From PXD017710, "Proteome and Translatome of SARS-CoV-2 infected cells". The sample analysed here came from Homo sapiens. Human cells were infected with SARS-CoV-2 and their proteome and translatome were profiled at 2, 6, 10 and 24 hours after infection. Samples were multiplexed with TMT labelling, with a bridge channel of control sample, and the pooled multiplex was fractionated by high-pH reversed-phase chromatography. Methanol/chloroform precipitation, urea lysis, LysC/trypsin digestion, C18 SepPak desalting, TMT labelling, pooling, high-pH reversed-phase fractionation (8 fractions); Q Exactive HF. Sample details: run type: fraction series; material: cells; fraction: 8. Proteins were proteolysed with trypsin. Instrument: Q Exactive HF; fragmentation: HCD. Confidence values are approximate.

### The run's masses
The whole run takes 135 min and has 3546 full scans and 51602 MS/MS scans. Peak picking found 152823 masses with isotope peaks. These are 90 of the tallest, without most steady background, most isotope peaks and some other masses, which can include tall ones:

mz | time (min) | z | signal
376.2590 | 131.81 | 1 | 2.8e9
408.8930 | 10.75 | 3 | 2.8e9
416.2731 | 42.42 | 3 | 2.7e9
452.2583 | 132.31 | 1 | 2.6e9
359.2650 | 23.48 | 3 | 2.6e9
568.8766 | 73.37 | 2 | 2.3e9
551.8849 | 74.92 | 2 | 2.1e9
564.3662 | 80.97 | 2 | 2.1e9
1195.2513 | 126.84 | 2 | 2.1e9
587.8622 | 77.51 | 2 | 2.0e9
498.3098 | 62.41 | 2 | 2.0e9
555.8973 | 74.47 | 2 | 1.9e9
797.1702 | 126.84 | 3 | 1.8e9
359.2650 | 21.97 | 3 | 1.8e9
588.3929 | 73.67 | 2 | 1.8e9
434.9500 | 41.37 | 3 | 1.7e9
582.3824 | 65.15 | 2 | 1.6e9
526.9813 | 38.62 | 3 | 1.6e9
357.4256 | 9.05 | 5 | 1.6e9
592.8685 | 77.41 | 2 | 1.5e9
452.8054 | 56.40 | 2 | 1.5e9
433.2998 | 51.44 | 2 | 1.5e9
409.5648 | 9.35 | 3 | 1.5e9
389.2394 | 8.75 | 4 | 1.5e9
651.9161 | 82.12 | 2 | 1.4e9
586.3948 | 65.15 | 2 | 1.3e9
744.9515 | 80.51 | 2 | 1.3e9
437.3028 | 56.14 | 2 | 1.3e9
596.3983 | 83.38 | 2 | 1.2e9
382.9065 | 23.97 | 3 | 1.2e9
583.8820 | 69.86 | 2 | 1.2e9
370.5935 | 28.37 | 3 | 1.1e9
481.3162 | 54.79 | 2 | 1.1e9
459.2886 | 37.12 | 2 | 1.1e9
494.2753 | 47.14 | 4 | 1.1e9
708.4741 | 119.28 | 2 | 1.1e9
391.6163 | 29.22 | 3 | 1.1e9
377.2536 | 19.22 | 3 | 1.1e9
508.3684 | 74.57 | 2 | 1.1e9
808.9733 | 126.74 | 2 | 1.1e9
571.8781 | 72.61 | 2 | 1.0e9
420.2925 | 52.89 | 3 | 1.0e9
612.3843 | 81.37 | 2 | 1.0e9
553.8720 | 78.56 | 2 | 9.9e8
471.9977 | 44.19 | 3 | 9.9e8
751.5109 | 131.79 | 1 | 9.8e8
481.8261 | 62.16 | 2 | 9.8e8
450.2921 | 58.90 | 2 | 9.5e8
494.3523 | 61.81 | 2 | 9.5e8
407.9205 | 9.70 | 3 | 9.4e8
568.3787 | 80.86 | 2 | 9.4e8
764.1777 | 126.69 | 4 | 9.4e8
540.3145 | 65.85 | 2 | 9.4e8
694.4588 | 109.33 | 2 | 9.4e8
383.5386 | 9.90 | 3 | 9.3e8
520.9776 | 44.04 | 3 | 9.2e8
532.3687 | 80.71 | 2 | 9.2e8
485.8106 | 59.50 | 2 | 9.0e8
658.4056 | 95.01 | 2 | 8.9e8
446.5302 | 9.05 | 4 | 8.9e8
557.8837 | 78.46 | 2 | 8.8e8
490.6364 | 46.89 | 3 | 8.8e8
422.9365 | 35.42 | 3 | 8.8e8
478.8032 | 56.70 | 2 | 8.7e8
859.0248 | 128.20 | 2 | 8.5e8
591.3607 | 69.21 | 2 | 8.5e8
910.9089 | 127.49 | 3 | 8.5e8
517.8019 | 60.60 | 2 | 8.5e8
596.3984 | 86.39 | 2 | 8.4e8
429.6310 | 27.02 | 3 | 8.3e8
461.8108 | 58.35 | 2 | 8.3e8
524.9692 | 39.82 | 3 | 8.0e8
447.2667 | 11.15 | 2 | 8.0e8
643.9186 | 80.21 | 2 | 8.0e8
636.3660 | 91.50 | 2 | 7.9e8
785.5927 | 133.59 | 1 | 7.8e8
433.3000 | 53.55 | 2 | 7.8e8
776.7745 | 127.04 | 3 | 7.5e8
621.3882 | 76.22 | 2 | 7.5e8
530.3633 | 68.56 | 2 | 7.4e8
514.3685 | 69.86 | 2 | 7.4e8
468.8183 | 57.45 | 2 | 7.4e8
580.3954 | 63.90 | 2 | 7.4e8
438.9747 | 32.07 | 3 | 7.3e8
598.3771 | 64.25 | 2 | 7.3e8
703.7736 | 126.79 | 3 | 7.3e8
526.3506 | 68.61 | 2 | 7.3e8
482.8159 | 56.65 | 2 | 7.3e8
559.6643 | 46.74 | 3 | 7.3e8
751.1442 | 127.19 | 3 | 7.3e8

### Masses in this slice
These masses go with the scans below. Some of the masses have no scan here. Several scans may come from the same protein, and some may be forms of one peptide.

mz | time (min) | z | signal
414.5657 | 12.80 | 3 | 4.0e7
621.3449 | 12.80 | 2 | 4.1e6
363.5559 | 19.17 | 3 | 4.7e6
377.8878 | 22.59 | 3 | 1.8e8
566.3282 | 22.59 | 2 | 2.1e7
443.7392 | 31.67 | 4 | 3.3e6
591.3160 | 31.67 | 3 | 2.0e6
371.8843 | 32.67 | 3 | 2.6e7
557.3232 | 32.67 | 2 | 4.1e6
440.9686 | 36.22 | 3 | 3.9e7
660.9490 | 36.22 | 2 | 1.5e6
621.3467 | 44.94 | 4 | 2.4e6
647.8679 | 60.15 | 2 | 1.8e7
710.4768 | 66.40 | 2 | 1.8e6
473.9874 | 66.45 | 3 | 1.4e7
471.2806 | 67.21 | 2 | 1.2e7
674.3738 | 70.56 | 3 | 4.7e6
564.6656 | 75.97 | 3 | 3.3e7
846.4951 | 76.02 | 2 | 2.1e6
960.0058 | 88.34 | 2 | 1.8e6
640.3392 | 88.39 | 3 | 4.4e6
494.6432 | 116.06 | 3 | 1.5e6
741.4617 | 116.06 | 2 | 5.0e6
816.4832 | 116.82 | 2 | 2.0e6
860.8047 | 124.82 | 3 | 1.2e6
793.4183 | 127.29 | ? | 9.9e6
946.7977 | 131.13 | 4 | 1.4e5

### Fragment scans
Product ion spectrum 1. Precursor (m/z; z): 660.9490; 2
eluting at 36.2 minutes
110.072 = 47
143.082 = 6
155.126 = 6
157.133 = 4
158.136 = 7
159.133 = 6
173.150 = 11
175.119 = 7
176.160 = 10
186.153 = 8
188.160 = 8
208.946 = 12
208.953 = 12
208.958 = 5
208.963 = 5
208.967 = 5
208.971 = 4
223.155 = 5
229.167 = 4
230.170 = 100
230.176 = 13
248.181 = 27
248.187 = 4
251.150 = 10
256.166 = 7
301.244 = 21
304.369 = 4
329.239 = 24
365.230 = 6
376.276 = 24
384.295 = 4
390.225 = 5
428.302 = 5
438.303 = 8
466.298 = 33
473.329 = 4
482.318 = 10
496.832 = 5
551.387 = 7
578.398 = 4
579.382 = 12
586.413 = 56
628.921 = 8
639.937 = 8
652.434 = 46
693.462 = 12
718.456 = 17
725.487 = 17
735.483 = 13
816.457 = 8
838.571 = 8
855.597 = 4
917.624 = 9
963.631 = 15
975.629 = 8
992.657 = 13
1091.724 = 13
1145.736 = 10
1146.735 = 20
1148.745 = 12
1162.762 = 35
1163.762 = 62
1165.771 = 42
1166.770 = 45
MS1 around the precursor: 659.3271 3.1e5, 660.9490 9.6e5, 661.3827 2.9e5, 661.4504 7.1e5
Ion assignments:
m/z 376.28: y1
m/z 586.41: y3
m/z 855.60: y5
m/z 428.30: y5++
m/z 992.66: y6
m/z 496.83: y6++
m/z 329.24: b1
m/z 466.30: b2
m/z 579.38: b3
m/z 735.48: b4
m/z 725.49: y4-NH3
m/z 838.57: y5-NH3
m/z 975.63: y6-NH3
m/z 718.46: b4-NH3
m/z 301.24: a1
m/z 438.30: a2
m/z 551.39: a3
m/z 652.43: parent-NH3++
m/z 110.07: immonium H
m/z 230.17: tag ion
Suggested sequence: [TMT6plex]-VHLRPLK[TMT6plex] [95%]
From: Mitochondrial inner membrane m-AAA protease component AFG3L2 (AFG3L2, Q9Y4W6)

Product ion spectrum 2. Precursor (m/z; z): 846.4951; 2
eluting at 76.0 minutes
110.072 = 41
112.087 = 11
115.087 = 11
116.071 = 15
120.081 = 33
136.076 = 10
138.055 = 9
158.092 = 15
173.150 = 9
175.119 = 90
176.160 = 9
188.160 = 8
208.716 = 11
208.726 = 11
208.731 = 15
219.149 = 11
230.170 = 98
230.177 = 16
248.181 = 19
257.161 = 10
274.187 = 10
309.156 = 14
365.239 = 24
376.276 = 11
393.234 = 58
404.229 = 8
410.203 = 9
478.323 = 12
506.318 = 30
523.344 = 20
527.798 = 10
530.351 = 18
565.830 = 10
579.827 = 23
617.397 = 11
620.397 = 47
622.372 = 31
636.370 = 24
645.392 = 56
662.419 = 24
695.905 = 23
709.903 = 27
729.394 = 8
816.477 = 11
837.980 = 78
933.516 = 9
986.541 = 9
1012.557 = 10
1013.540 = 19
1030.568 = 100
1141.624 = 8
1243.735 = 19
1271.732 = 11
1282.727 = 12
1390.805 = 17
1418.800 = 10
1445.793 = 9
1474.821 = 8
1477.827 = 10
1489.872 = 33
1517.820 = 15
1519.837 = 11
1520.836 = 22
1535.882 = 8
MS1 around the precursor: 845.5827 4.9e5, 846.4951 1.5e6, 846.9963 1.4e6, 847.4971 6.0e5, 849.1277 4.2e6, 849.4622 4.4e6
Ion assignments:
m/z 175.12: y1
m/z 274.19: y2
m/z 933.52: y8
m/z 1030.57: y9
m/z 393.23: b1
m/z 506.32: b2
m/z 662.42: b3
m/z 579.83: b8++
m/z 1271.73: b9
m/z 636.37: b9++
m/z 1418.80: b10
m/z 709.90: b10++
m/z 158.09: y1-NH3
m/z 257.16: y2-NH3
m/z 404.23: y3-NH3
m/z 1012.56: y9-H2O
m/z 1013.54: y9-NH3
m/z 1282.73: y11-NH3
m/z 645.39: b3-NH3
m/z 527.80: b7-NH3++
m/z 1141.62: b8-NH3
m/z 365.24: a1
m/z 478.32: a2
m/z 1243.74: a9
m/z 1390.81: a10
m/z 837.98: parent-NH3++
m/z 309.16: int PPN
m/z 410.20: int PPNT
m/z 112.09: immonium R-NH3
m/z 120.08: immonium F
m/z 136.08: immonium Y
m/z 230.17: tag ion
Suggested sequence: [TMT6plex]-YLRPPNTSLFVR [99%]
From: Serine/arginine-rich splicing factor 10 (SRSF10, O75494)

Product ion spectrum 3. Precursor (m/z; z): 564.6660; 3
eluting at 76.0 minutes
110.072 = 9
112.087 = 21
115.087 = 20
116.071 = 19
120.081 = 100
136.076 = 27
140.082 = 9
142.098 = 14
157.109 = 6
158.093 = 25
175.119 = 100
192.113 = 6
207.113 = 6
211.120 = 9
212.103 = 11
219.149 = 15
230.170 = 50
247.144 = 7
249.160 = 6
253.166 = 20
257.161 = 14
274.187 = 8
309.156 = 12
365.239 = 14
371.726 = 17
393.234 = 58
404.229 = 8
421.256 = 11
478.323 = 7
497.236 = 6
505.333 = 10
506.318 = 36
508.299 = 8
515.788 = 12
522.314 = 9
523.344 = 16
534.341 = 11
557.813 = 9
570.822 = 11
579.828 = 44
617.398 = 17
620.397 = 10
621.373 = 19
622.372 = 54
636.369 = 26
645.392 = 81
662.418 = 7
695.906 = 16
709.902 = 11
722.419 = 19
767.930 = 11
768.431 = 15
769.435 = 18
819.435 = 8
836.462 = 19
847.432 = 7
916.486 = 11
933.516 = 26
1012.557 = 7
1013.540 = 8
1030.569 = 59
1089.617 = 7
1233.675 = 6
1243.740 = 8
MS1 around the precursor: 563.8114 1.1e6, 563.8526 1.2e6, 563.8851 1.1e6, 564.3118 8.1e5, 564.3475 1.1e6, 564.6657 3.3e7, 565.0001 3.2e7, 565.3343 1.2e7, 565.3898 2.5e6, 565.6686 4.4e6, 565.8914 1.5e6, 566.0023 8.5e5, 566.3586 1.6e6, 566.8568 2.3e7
Same neutral mass as scan 2, in a different charge state and at about the same time. Recurring here: scan 2's b3, b8++, b9++, b10++, y1, y2, y8 and y9.
Ion assignments:
m/z 175.12: y1
m/z 274.19: y2
m/z 421.26: y3
m/z 534.34: y4
m/z 621.37: y5
m/z 722.42: y6
m/z 836.46: y7
m/z 933.52: y8
m/z 1030.57: y9
m/z 515.79: y9++
m/z 393.23: b1
m/z 506.32: b2
m/z 662.42: b3
m/z 579.83: b8++
m/z 636.37: b9++
m/z 709.90: b10++
m/z 157.11: y1-H2O
m/z 158.09: y1-NH3
m/z 257.16: y2-NH3
m/z 404.23: y3-NH3
m/z 819.44: y7-NH3
m/z 916.49: y8-NH3
m/z 1012.56: y9-H2O
m/z 1013.54: y9-NH3
m/z 645.39: b3-NH3
m/z 371.73: b4-NH3++
m/z 570.82: b8-H2O++
m/z 365.24: a1
m/z 478.32: a2
m/z 212.10: int PN
m/z 219.15: int FV-CO
m/z 247.14: int FV
m/z 309.16: int PPN
m/z 497.24: int PPNTS
m/z 112.09: immonium R-NH3
m/z 120.08: immonium F
m/z 136.08: immonium Y
m/z 230.17: tag ion
Suggested sequence: [TMT6plex]-YLRPPNTSLFVR [99%]
From: Serine/arginine-rich splicing factor 10 (SRSF10, O75494)

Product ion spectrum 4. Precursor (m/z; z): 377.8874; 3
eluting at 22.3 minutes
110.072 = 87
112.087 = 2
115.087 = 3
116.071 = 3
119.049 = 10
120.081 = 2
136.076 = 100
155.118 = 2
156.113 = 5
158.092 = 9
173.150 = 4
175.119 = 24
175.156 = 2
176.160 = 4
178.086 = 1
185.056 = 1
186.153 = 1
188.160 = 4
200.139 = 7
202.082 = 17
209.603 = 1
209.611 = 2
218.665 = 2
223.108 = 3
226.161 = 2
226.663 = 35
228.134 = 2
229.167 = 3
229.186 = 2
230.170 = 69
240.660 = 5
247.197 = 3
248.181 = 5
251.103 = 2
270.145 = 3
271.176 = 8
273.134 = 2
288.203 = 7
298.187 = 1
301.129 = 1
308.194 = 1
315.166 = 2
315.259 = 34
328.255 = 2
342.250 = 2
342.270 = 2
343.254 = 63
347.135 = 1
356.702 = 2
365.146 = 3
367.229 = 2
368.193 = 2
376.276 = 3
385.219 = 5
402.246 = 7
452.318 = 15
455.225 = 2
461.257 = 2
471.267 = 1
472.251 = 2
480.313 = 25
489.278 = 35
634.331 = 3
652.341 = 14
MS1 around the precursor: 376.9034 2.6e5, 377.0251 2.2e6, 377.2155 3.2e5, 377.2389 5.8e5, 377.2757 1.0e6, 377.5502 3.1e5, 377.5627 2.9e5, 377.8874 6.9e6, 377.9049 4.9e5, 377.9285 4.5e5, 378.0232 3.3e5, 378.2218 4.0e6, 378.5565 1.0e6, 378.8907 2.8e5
Ion assignments:
m/z 175.12: y1
m/z 288.20: y2
m/z 402.25: y3
m/z 489.28: y4
m/z 652.34: y5
m/z 343.25: b1
m/z 480.31: b2
m/z 240.66: b2++
m/z 158.09: y1-NH3
m/z 271.18: y2-NH3
m/z 385.22: y3-NH3
m/z 471.27: y4-H2O
m/z 472.25: y4-NH3
m/z 634.33: y5-H2O
m/z 356.70: b4-H2O++
m/z 315.26: a1
m/z 452.32: a2
m/z 200.14: int NI-CO
m/z 202.08: int SN
m/z 223.11: int YS-CO
m/z 228.13: int NI
m/z 251.10: int YS
m/z 273.13: int HY-CO
m/z 301.13: int HY
m/z 315.17: int SNI
m/z 347.14: int YSN-H2O
m/z 365.15: int YSN
m/z 110.07: immonium H
m/z 112.09: immonium R-NH3
m/z 136.08: immonium Y
m/z 230.17: tag ion
Suggested sequence: [TMT6plex]-LHYSNIR [99%]
From: Glutathione S-transferase A2 (GSTA2, P09210)

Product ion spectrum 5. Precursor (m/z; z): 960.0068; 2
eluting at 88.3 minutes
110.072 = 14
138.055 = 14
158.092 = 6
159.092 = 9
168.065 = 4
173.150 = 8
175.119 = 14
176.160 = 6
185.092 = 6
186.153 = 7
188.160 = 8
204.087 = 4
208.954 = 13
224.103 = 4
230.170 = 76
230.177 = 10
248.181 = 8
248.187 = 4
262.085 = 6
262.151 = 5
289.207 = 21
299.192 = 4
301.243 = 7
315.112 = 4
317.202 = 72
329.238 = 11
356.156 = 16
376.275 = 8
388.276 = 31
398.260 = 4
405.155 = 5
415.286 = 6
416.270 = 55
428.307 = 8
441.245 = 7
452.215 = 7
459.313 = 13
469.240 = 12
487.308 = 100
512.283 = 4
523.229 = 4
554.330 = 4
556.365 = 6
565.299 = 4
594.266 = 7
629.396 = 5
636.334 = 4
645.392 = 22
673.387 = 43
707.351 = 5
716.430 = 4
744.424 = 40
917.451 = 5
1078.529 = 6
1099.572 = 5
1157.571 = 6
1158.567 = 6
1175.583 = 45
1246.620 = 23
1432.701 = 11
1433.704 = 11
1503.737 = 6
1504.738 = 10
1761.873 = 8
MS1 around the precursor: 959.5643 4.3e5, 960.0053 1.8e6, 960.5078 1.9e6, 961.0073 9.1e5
Ion assignments:
m/z 175.12: y1
m/z 262.15: y2
m/z 523.23: y4
m/z 594.27: y5
m/z 707.35: y6
m/z 1078.53: y10
m/z 1175.58: y11
m/z 1246.62: y12
m/z 1432.70: y13
m/z 1503.74: y14
m/z 317.20: b1
m/z 416.27: b2
m/z 487.31: b3
m/z 673.39: b4
m/z 744.42: b5
m/z 1099.57: b9
m/z 158.09: y1-NH3
m/z 405.16: y3-NH3
m/z 917.45: y8-NH3
m/z 1157.57: y11-H2O
m/z 1158.57: y11-NH3
m/z 398.26: b2-H2O
m/z 289.21: a1
m/z 388.28: a2
m/z 459.31: a3
m/z 645.39: a4
m/z 716.43: a5
m/z 185.09: int PS
m/z 262.09: int TC[Carbamidomethyl]
m/z 356.16: int PSGN
m/z 469.24: int PSGNL
m/z 159.09: immonium W
m/z 230.17: tag ion
m/z 1433.70: y13 M+1
m/z 1504.74: y14 M+1
Suggested sequence: [TMT6plex]-SVAWAPSGNLLATC[Carbamidomethyl]SR [99%]
From: Probable cytosolic iron-sulfur protein assembly protein CIAO1 (CIAO1, O76071)

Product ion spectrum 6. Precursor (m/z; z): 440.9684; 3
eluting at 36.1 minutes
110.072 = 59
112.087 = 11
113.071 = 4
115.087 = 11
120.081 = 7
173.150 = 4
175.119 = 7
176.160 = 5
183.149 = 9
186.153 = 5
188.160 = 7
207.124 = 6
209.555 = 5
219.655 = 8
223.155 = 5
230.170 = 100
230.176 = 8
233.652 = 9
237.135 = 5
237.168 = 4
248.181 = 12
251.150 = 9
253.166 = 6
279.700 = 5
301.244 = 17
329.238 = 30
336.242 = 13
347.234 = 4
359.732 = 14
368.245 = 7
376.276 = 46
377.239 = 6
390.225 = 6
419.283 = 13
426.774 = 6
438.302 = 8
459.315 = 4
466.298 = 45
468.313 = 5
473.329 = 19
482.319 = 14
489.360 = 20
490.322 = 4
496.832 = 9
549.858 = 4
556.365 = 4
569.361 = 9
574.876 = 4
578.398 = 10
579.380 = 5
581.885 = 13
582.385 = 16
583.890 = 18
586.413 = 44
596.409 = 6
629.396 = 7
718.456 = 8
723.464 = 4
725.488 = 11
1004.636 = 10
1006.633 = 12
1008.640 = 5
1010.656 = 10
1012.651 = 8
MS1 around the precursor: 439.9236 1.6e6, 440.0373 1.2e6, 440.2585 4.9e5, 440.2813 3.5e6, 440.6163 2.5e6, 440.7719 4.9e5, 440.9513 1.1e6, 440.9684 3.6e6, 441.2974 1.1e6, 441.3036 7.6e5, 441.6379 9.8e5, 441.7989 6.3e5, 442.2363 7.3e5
The same neutral mass as scan 1, in a different charge state and at about the same time. The peaks in common include scan 1's b1, b2, b3, y1, y3 and y6++.
Ion assignments:
m/z 376.28: y1
m/z 489.36: y2
m/z 586.41: y3
m/z 496.83: y6++
m/z 329.24: b1
m/z 466.30: b2
m/z 233.65: b2++
m/z 579.38: b3
m/z 368.25: b4++
m/z 725.49: y4-NH3
m/z 718.46: b4-NH3
m/z 359.73: b4-NH3++
m/z 301.24: a1
m/z 438.30: a2
m/z 223.16: int HL-CO
m/z 251.15: int HL
m/z 110.07: immonium H
m/z 112.09: immonium R-NH3
m/z 230.17: tag ion
Suggested sequence: [TMT6plex]-VHLRPLK[TMT6plex] [99%]
From: Mitochondrial inner membrane m-AAA protease component AFG3L2 (AFG3L2, Q9Y4W6)

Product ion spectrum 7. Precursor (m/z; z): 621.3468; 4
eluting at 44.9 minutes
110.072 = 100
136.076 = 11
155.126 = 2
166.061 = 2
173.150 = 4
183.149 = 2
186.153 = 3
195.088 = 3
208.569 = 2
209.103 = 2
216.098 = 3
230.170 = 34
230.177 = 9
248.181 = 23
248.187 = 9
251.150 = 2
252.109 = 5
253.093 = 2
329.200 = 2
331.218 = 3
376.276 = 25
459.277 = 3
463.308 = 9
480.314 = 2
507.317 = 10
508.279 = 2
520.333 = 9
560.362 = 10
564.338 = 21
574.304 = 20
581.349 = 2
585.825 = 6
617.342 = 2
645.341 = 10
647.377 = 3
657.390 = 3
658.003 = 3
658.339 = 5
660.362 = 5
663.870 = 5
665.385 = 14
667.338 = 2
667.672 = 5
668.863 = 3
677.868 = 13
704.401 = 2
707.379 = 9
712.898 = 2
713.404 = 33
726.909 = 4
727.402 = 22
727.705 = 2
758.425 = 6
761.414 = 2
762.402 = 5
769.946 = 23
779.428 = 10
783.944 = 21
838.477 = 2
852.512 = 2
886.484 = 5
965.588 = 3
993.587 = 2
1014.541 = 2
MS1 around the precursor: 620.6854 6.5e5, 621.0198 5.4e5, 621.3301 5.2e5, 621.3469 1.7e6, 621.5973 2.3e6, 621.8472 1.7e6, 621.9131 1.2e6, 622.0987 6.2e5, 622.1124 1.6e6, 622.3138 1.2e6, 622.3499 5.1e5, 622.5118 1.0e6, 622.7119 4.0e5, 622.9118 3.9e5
Ion assignments:
m/z 376.28: y1
m/z 507.32: y2
m/z 564.34: y3
m/z 665.39: y4
m/z 779.43: y5
m/z 331.22: b1
m/z 459.28: b2
m/z 574.30: b3
m/z 645.34: b4
m/z 758.43: b5
m/z 886.48: b6
m/z 1014.54: b7
m/z 585.83: b8++
m/z 677.87: b10++
m/z 727.40: b11++
m/z 783.94: b12++
m/z 647.38: y4-H2O
m/z 761.41: y5-H2O
m/z 762.40: y5-NH3
m/z 668.86: b10-H2O++
m/z 617.34: a4
m/z 216.10: int NT
m/z 251.15: int LH
m/z 252.11: int HN
m/z 110.07: immonium H
m/z 230.17: tag ion
Suggested sequence: [TMT6plex]-TQDALQQRPSVLHNTGMK[TMT6plex] [99%]
From: Nuclear receptor corepressor 2 (NCOR2, Q9Y618)

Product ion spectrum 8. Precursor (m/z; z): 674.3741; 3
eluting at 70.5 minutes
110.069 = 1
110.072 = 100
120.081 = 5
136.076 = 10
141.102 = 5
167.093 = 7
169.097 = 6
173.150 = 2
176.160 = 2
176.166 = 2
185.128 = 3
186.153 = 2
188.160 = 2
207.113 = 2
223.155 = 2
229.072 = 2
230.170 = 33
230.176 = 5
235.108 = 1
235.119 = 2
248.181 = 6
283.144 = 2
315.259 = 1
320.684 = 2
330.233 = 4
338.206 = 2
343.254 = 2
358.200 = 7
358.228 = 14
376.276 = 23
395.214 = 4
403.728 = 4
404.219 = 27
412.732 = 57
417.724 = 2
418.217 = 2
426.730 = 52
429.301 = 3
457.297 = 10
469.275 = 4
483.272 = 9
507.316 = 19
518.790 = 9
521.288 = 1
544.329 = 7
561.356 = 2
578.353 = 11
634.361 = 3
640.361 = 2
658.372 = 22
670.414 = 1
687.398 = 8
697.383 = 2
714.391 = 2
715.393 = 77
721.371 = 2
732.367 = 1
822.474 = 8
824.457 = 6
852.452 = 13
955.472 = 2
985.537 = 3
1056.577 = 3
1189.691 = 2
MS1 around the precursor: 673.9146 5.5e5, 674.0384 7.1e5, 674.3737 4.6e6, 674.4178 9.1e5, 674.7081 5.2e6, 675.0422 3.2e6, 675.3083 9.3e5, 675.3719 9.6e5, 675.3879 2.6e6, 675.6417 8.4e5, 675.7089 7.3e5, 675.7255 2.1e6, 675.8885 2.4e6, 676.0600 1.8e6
Ion assignments:
m/z 376.28: y1
m/z 507.32: y2
m/z 578.35: y3
m/z 338.21: y4++
m/z 822.47: y5
m/z 985.54: y6
m/z 1056.58: y7
m/z 358.23: b1
m/z 457.30: b2
m/z 544.33: b3
m/z 658.37: b4
m/z 715.39: b5
m/z 852.45: b6
m/z 426.73: b6++
m/z 483.27: b7++
m/z 518.79: b8++
m/z 640.36: b4-H2O
m/z 697.38: b5-H2O
m/z 417.72: b6-H2O++
m/z 418.22: b6-NH3++
m/z 330.23: a1
m/z 429.30: a2
m/z 687.40: a5
m/z 824.46: a6
m/z 141.10: int PA-CO
m/z 169.10: int PA
m/z 185.13: int IA
m/z 207.11: int AY-CO
m/z 235.11: int AY
m/z 110.07: immonium H
m/z 120.08: immonium F
m/z 136.08: immonium Y
m/z 230.17: tag ion
Suggested sequence: [TMT6plex]-QVSNGHIAYFPAMK[TMT6plex] [99%]
From: Nck-associated protein 1 (NCKAP1, Q9Y2A7)

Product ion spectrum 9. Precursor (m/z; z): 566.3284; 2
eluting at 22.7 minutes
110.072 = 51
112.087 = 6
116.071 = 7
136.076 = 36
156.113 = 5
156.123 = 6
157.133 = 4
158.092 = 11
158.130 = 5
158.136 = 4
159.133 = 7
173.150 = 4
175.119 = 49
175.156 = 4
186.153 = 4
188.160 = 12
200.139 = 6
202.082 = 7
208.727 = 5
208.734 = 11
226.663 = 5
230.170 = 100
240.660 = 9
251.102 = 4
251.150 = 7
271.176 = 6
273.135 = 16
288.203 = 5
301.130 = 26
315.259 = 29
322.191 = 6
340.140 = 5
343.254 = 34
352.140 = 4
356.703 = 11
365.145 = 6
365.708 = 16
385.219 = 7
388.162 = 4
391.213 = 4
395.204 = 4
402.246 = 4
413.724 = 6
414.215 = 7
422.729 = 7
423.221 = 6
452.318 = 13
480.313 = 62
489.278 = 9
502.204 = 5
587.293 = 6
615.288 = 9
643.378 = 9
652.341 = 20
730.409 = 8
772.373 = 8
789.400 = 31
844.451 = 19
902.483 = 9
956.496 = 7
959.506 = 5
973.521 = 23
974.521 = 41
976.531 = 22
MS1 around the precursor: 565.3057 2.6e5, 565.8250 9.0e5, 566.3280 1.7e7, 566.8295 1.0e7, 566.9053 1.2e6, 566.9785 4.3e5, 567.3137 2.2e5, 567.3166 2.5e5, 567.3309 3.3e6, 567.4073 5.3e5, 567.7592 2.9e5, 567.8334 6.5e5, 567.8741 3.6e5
The same neutral mass as scan 4, at another charge and at about the same time. Recurring here: scan 4's b1, b2, y1, y2, y3, y4 and y5.
Ion assignments:
m/z 175.12: y1
m/z 288.20: y2
m/z 402.25: y3
m/z 489.28: y4
m/z 652.34: y5
m/z 789.40: y6
m/z 395.20: y6++
m/z 343.25: b1
m/z 480.31: b2
m/z 643.38: b3
m/z 730.41: b4
m/z 365.71: b4++
m/z 844.45: b5
m/z 422.73: b5++
m/z 158.09: y1-NH3
m/z 271.18: y2-NH3
m/z 385.22: y3-NH3
m/z 772.37: y6-NH3
m/z 356.70: b4-H2O++
m/z 413.72: b5-H2O++
m/z 414.22: b5-NH3++
m/z 315.26: a1
m/z 452.32: a2
m/z 202.08: int SN
m/z 251.10: int YS
m/z 273.14: int HY-CO
m/z 301.13: int HY
m/z 365.15: int YSN
m/z 388.16: int HYS
m/z 502.20: int HYSN
m/z 110.07: immonium H
m/z 112.09: immonium R-NH3
m/z 136.08: immonium Y
m/z 230.17: tag ion
Suggested sequence: [TMT6plex]-LHYSNIR [99%]
From: Glutathione S-transferase A2 (GSTA2, P09210)

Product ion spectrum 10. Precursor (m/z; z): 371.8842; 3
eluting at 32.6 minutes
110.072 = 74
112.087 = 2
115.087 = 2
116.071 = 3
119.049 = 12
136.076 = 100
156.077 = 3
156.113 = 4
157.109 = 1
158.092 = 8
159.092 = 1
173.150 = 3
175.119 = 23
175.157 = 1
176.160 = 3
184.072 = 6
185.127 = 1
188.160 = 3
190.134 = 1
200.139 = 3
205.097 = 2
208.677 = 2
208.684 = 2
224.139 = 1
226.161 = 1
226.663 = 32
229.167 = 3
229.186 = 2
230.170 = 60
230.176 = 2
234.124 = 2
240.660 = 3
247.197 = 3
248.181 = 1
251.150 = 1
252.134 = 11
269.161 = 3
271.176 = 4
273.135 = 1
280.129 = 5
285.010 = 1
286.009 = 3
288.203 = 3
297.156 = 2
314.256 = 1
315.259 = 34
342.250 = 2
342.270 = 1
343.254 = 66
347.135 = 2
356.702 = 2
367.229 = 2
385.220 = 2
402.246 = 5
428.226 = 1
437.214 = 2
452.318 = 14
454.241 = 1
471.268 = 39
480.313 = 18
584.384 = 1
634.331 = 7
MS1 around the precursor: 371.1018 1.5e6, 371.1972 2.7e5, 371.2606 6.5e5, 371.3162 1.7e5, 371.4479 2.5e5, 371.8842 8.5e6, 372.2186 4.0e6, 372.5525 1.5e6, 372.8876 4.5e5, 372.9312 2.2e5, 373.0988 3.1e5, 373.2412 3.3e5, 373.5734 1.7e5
Relative to scan 4, this peptide measures about 18.01 Da lighter. Shared peaks include that scan's b1, b2, b2++, y1, y2 and y3. Moved by the same mass: that scan's y4 to 471.27, y5 to 634.33.
Ion assignments:
m/z 175.12: y1
m/z 288.20: y2
m/z 402.25: y3
m/z 471.27: y4
m/z 634.33: y5
m/z 343.25: b1
m/z 480.31: b2
m/z 240.66: b2++
m/z 356.70: b4++
m/z 157.11: y1-H2O
m/z 158.09: y1-NH3
m/z 271.18: y2-NH3
m/z 385.22: y3-NH3
m/z 454.24: y4-NH3
m/z 315.26: a1
m/z 452.32: a2
m/z 156.08: int S[Dehydrated]N-CO
m/z 184.07: int S[Dehydrated]N
m/z 297.16: int S[Dehydrated]NI
m/z 347.14: int YS[Dehydrated]N
m/z 110.07: immonium H
m/z 112.09: immonium R-NH3
m/z 136.08: immonium Y
m/z 230.17: tag ion
Suggested sequence: [TMT6plex]-LHYS[Dehydrated]NIR [90%]
From: Glutathione S-transferase A2 (GSTA2, P09210)

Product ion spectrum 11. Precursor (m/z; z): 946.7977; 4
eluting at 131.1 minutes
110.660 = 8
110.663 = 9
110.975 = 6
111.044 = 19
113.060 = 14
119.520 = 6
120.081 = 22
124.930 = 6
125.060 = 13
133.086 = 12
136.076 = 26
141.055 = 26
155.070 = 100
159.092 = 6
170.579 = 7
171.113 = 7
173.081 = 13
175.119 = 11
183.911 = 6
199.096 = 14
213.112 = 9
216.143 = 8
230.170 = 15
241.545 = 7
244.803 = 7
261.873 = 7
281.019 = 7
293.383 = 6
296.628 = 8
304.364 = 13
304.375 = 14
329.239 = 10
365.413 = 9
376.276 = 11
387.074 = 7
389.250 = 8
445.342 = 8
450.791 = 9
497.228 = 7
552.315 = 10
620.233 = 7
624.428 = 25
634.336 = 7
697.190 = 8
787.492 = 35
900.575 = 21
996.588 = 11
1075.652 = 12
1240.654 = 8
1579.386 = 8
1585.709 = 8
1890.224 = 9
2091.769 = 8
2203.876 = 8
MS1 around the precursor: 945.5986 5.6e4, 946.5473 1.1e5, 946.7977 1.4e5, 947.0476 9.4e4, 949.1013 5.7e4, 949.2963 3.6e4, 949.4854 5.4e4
Ion assignments:
m/z 175.12: y1
m/z 389.25: y3
m/z 552.32: y4
m/z 996.59: y8
m/z 329.24: b1
m/z 624.43: b4
m/z 787.49: b5
m/z 900.58: b6
m/z 120.08: immonium F
m/z 136.08: immonium Y
m/z 230.17: tag ion
Suggested sequence: [TMT6plex]-VPVVYIAESDGSFLLSMLPTVLIIAFLLYTIR via the M+1 peak [90%]
From: Mitochondrial inner membrane m-AAA protease component AFG3L2 (AFG3L2, Q9Y4W6)

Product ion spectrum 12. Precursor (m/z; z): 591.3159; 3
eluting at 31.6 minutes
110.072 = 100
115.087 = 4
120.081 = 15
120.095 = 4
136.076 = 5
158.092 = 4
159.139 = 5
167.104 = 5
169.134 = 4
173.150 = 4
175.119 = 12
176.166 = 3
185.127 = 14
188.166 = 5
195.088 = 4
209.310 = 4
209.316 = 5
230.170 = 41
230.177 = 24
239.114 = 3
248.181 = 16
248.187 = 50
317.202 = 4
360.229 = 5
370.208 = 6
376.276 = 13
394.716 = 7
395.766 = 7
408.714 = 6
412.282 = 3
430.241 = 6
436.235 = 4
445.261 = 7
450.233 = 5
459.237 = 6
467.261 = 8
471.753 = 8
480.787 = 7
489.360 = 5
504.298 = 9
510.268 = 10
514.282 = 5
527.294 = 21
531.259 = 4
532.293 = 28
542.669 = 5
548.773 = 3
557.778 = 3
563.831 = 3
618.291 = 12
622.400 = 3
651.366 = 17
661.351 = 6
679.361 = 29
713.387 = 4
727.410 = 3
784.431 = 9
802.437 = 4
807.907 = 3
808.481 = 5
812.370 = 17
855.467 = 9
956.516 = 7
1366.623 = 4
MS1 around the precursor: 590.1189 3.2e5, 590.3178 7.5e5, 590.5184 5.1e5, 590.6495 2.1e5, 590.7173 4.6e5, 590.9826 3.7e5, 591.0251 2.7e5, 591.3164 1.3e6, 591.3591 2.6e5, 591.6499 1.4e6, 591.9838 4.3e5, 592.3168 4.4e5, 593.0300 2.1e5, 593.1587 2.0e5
Ion assignments:
m/z 175.12: y1
m/z 430.24: y4
m/z 527.29: y5
m/z 727.41: y7
m/z 784.43: y8
m/z 855.47: y9
m/z 956.52: y10
m/z 317.20: b1
m/z 445.26: b2
m/z 532.29: b3
m/z 679.36: b4
m/z 408.71: b5++
m/z 459.24: b6++
m/z 158.09: y1-NH3
m/z 510.27: y5-NH3
m/z 514.28: b3-H2O
m/z 661.35: b4-H2O
m/z 450.23: b6-H2O++
m/z 557.78: b9-H2O++
m/z 504.30: a3
m/z 651.37: a4
m/z 239.11: int HT
m/z 110.07: immonium H
m/z 120.08: immonium F
m/z 230.17: tag ion
Suggested sequence: [TMT6plex]-SQSFHTAGSLPPTGR [99%]
From: Microtubule-associated tumor suppressor 1 (MTUS1, Q9ULD2)

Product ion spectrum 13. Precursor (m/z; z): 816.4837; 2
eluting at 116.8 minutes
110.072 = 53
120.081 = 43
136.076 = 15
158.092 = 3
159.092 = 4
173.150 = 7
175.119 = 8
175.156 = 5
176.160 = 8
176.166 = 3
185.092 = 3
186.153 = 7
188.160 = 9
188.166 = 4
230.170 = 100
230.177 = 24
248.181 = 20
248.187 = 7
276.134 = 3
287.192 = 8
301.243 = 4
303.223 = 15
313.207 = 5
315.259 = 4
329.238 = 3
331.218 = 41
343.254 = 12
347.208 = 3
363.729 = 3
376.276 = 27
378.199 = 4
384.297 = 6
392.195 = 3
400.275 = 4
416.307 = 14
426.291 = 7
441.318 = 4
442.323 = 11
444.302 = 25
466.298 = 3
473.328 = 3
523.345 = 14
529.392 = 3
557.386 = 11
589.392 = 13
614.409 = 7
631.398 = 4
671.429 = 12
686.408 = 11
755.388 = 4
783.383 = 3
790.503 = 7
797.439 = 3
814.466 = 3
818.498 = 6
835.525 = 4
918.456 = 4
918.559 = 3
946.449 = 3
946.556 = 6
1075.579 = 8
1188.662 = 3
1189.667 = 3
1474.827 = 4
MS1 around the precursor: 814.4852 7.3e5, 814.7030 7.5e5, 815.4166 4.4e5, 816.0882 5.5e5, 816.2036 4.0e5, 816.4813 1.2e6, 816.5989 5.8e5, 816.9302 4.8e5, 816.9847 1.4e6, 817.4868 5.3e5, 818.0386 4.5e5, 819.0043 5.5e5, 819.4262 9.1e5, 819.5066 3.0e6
Ion assignments:
m/z 376.28: y1
m/z 523.35: y2
m/z 686.41: y3
m/z 814.47: y4
m/z 1075.58: y7
m/z 1188.66: y8
m/z 331.22: b1
m/z 444.30: b2
m/z 557.39: b3
m/z 614.41: b4
m/z 671.43: b5
m/z 818.50: b6
m/z 946.56: b7
m/z 797.44: y4-NH3
m/z 426.29: b2-H2O
m/z 303.22: a1
m/z 416.31: a2
m/z 529.39: a3
m/z 790.50: a6
m/z 918.56: a7
m/z 276.13: int FQ
m/z 120.08: immonium F
m/z 136.08: immonium Y
m/z 230.17: tag ion
m/z 1189.67: y8 M+1
Suggested sequence: [TMT6plex]-TILGGFQYFK[TMT6plex] [99%]
From: Lipase member H (LIPH, Q8WWY8)

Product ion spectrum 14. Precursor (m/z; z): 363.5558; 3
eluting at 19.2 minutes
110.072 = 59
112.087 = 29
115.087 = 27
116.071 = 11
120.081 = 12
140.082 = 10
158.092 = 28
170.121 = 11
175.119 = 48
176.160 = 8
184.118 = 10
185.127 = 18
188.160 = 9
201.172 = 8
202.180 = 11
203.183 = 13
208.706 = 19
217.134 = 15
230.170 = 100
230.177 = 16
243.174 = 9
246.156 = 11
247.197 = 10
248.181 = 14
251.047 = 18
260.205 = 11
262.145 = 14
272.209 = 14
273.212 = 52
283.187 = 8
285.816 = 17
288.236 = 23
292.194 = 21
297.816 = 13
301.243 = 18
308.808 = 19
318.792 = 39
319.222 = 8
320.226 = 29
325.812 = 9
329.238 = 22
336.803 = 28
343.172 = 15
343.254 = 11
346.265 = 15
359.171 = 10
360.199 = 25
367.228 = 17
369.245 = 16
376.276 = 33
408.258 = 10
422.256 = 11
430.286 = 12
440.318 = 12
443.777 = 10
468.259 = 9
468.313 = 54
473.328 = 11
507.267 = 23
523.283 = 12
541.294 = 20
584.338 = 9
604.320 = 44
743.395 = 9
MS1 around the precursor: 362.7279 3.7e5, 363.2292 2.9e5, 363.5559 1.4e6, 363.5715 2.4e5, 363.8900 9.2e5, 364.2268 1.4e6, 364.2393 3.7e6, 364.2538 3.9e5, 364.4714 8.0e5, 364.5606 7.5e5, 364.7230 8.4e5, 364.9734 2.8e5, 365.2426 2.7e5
Ion assignments:
m/z 175.12: y1
m/z 246.16: y2
m/z 360.20: y3
m/z 507.27: y4
m/z 604.32: y5
m/z 329.24: b1
m/z 243.17: b2++
m/z 422.26: b5++
m/z 158.09: y1-NH3
m/z 343.17: y3-NH3
m/z 743.40: y6-NH3
m/z 468.31: b2-NH3
m/z 283.19: b3-NH3++
m/z 301.24: a1
m/z 359.17: int PFN
m/z 112.09: immonium R-NH3
m/z 120.08: immonium F
m/z 230.17: tag ion
Suggested sequence: [TMT6plex]-VRPFNAR [99%]
From: Kinesin-like protein KIF1C (KIF1C, O43896)

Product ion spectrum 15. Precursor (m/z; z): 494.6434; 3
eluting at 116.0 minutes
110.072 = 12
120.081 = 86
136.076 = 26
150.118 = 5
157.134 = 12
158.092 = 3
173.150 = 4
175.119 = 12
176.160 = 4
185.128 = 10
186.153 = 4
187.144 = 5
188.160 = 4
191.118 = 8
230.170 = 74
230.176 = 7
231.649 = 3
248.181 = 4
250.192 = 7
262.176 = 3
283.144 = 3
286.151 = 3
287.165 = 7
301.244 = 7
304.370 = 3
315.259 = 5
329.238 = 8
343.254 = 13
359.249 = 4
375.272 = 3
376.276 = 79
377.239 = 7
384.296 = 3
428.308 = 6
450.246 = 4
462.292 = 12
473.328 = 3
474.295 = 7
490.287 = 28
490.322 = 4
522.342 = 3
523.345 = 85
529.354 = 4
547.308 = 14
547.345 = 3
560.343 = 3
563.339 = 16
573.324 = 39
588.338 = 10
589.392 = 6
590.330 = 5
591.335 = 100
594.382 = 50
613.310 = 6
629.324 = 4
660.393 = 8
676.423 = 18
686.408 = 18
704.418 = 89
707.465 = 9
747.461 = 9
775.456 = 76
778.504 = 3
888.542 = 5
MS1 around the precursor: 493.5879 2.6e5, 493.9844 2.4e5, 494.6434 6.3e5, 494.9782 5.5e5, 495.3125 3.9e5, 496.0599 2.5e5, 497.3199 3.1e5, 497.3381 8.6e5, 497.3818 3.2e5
Ion assignments:
m/z 376.28: y1
m/z 523.35: y2
m/z 262.18: y2++
m/z 594.38: y3
m/z 707.47: y4
m/z 778.50: y5
m/z 490.29: b2
m/z 591.34: b3
m/z 704.42: b4
m/z 775.46: b5
m/z 888.54: b6
m/z 359.25: y1-NH3
m/z 573.32: b3-H2O
m/z 686.41: b4-H2O
m/z 462.29: a2
m/z 563.34: a3
m/z 676.42: a4
m/z 747.46: a5
m/z 157.13: int LA-CO
m/z 185.13: int LA
m/z 120.08: immonium F
m/z 136.08: immonium Y
m/z 230.17: tag ion
Suggested sequence: [TMT6plex]-PYTLALAFK[TMT6plex] [99%]
From: 5-formyltetrahydrofolate cyclo-ligase (MTHFS, P49914)

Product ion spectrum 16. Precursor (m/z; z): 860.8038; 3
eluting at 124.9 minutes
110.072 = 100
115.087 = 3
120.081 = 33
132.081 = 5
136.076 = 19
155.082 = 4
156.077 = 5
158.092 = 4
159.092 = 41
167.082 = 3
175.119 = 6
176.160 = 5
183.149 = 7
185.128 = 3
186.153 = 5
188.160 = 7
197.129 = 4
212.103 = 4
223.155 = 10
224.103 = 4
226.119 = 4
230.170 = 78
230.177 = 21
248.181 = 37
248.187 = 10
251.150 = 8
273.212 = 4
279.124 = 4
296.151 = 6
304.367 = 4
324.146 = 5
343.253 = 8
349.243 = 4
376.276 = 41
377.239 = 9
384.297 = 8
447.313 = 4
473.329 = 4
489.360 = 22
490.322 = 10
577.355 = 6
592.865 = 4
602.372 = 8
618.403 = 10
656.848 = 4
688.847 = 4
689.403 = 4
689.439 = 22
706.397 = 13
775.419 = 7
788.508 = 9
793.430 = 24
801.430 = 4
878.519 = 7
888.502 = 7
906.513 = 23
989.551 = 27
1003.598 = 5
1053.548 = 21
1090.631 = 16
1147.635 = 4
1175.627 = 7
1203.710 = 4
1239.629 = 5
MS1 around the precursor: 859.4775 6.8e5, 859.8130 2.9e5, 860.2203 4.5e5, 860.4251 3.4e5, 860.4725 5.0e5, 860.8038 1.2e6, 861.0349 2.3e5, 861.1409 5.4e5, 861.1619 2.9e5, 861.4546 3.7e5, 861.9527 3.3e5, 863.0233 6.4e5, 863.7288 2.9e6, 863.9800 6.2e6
Ion assignments:
m/z 376.28: y1
m/z 489.36: y2
m/z 618.40: y3
m/z 689.44: y4
m/z 788.51: y5
m/z 1003.60: y7
m/z 1090.63: y8
m/z 1203.71: y9
m/z 377.24: b1
m/z 490.32: b2
m/z 577.36: b3
m/z 706.40: b4
m/z 793.43: b5
m/z 906.51: b6
m/z 1053.55: b7
m/z 1239.63: b8
m/z 688.85: b9++
m/z 775.42: b5-H2O
m/z 888.50: b6-H2O
m/z 989.55: b7-CH4SO
m/z 1175.63: b8-CH4SO
m/z 349.24: a1
m/z 878.52: a6
m/z 223.16: int HI-CO
m/z 251.15: int HI
m/z 296.15: int WH-CO
m/z 324.15: int WH
m/z 110.07: immonium H
m/z 120.08: immonium F
m/z 159.09: immonium W
m/z 230.17: tag ion
Suggested sequence: [TMT6plex]-FLSESLM[Oxidation]WHISSQVAELK[TMT6plex] via the M+1 peak [99%]
From: Nck-associated protein 1 (NCKAP1, Q9Y2A7)

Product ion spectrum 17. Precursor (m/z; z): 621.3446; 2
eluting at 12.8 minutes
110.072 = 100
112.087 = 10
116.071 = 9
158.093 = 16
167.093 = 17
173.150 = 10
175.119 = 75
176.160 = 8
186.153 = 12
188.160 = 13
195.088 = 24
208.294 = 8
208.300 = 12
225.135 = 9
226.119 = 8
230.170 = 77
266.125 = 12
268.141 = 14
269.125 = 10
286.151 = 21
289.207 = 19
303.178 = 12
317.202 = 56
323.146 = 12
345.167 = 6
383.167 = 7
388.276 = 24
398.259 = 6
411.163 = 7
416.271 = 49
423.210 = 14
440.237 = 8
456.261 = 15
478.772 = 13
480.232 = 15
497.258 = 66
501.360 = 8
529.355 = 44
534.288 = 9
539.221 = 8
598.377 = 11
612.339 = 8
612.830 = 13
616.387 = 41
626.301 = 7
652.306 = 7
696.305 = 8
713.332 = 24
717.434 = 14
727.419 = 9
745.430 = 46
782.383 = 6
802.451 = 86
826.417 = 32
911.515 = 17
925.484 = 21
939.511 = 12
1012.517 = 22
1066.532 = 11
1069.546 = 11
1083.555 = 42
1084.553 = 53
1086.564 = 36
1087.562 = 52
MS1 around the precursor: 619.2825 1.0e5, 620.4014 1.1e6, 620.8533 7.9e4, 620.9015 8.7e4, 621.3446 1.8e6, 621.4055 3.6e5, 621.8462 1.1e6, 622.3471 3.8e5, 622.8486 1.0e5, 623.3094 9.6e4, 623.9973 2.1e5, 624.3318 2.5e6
Ion assignments:
m/z 175.12: y1
m/z 303.18: y2
m/z 440.24: y3
m/z 497.26: y4
m/z 626.30: y5
m/z 713.33: y6
m/z 826.42: y7
m/z 925.48: y8
m/z 317.20: b1
m/z 416.27: b2
m/z 529.36: b3
m/z 616.39: b4
m/z 745.43: b5
m/z 802.45: b6
m/z 939.51: b7
m/z 534.29: b8++
m/z 158.09: y1-NH3
m/z 286.15: y2-NH3
m/z 423.21: y3-NH3
m/z 480.23: y4-NH3
m/z 696.31: y6-NH3
m/z 398.26: b2-H2O
m/z 598.38: b4-H2O
m/z 727.42: b5-H2O
m/z 289.21: a1
m/z 388.28: a2
m/z 501.36: a3
m/z 717.43: a5
m/z 911.52: a7
m/z 612.34: parent-H2O++
m/z 612.83: parent-NH3++
m/z 167.09: int GH-CO
m/z 195.09: int GH
m/z 266.13: int HQ
m/z 323.15: int GHQ
m/z 411.16: int SEGH
m/z 110.07: immonium H
m/z 112.09: immonium R-NH3
m/z 230.17: tag ion
Suggested sequence: [TMT6plex]-SVLSEGHQR [99%]
From: Probable cytosolic iron-sulfur protein assembly protein CIAO1 (CIAO1, O76071)

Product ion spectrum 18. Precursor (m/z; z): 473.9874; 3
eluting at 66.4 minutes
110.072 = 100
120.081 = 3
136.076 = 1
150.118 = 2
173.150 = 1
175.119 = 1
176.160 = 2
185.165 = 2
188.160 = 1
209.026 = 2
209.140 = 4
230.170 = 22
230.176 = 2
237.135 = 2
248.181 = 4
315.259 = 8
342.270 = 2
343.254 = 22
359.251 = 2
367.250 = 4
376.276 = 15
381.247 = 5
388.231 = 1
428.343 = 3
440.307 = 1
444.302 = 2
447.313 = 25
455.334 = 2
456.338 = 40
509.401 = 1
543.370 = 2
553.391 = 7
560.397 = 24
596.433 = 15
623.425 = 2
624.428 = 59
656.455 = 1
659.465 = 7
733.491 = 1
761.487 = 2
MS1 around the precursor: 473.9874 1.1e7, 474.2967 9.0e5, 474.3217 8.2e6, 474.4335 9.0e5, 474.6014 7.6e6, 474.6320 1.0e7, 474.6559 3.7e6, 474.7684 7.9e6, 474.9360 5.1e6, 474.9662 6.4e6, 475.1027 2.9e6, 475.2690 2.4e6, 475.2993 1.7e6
Ion assignments:
m/z 376.28: y1
m/z 447.31: y2
m/z 560.40: y3
m/z 659.47: y4
m/z 343.25: b1
m/z 456.34: b2
m/z 553.39: b3
m/z 624.43: b4
m/z 761.49: b5
m/z 381.25: b5++
m/z 359.25: y1-NH3
m/z 543.37: y3-NH3
m/z 315.26: a1
m/z 428.34: a2
m/z 596.43: a4
m/z 733.49: a5
m/z 209.14: int HV-CO
m/z 237.14: int HV
m/z 110.07: immonium H
m/z 230.17: tag ion
Suggested sequence: [TMT6plex]-IIPAHVIAK[TMT6plex] [99%]
From: SH3 domain-containing YSC84-like protein 1 (SH3YL1, Q96HL8)

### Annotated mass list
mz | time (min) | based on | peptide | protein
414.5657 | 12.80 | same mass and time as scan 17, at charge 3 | [TMT6plex]-SVLSEGHQR | CIAO1
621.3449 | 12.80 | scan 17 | [TMT6plex]-SVLSEGHQR | CIAO1
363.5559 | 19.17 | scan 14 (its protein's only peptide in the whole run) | [TMT6plex]-VRPFNAR | KIF1C (rests on one peptide)
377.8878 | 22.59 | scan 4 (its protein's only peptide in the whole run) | [TMT6plex]-LHYSNIR | GSTA2 (rests on one peptide)
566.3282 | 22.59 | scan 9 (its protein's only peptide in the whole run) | [TMT6plex]-LHYSNIR | GSTA2 (rests on one peptide)
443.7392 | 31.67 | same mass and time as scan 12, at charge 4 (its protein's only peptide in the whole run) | [TMT6plex]-SQSFHTAGSLPPTGR | MTUS1 (rests on one peptide)
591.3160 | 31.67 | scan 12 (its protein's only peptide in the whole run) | [TMT6plex]-SQSFHTAGSLPPTGR | MTUS1 (rests on one peptide)
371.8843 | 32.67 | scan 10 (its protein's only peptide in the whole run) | [TMT6plex]-LHYS[Dehydrated]NIR | GSTA2 (rests on one peptide)
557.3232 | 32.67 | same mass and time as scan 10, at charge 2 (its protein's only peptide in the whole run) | [TMT6plex]-LHYS[Dehydrated]NIR | GSTA2 (rests on one peptide)
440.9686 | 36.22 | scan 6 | [TMT6plex]-VHLRPLK[TMT6plex] | AFG3L2
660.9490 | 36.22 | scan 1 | [TMT6plex]-VHLRPLK[TMT6plex] | AFG3L2
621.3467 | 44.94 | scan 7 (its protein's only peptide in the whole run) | [TMT6plex]-TQDALQQRPSVLHNTGMK[TMT6plex] | NCOR2 (rests on one peptide)
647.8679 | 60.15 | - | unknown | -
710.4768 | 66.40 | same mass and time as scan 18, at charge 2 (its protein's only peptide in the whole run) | [TMT6plex]-IIPAHVIAK[TMT6plex] | SH3YL1 (rests on one peptide)
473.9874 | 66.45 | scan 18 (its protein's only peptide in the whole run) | [TMT6plex]-IIPAHVIAK[TMT6plex] | SH3YL1 (rests on one peptide)
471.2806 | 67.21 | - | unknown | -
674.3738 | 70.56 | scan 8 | [TMT6plex]-QVSNGHIAYFPAMK[TMT6plex] | NCKAP1
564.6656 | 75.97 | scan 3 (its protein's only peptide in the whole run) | [TMT6plex]-YLRPPNTSLFVR | SRSF10 (rests on one peptide)
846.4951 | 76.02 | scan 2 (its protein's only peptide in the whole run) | [TMT6plex]-YLRPPNTSLFVR | SRSF10 (rests on one peptide)
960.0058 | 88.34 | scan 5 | [TMT6plex]-SVAWAPSGNLLATC[Carbamidomethyl]SR | CIAO1
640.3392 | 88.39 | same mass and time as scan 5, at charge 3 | [TMT6plex]-SVAWAPSGNLLATC[Carbamidomethyl]SR | CIAO1
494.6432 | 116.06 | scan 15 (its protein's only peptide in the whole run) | [TMT6plex]-PYTLALAFK[TMT6plex] | MTHFS (rests on one peptide)
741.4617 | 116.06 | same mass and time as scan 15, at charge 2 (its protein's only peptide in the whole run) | [TMT6plex]-PYTLALAFK[TMT6plex] | MTHFS (rests on one peptide)
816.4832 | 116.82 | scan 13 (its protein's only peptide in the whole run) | [TMT6plex]-TILGGFQYFK[TMT6plex] | LIPH (rests on one peptide)
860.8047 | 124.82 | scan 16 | [TMT6plex]-FLSESLM[Oxidation]WHISSQVAELK[TMT6plex] via the M+1 peak | NCKAP1
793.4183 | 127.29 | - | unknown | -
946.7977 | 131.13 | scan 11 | [TMT6plex]-VPVVYIAESDGSFLLSMLPTVLIIAFLLYTIR via the M+1 peak | AFG3L2

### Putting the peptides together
- Scans 1, 6 and 11: 2 peptides of Mitochondrial inner membrane m-AAA protease component AFG3L2 (AFG3L2, Q9Y4W6). These scans cover residues 241-272 and 489-495 of its 797 residues.
- Scans 5 and 17: 2 peptides of Probable cytosolic iron-sulfur protein assembly protein CIAO1 (CIAO1, O76071). These scans cover residues 54-62 and 110-125 of its 339 residues.
- Scans 8 and 16: 2 peptides of Nck-associated protein 1 (NCKAP1, Q9Y2A7). These scans cover residues 799-812 and 850-867 of its 1128 residues.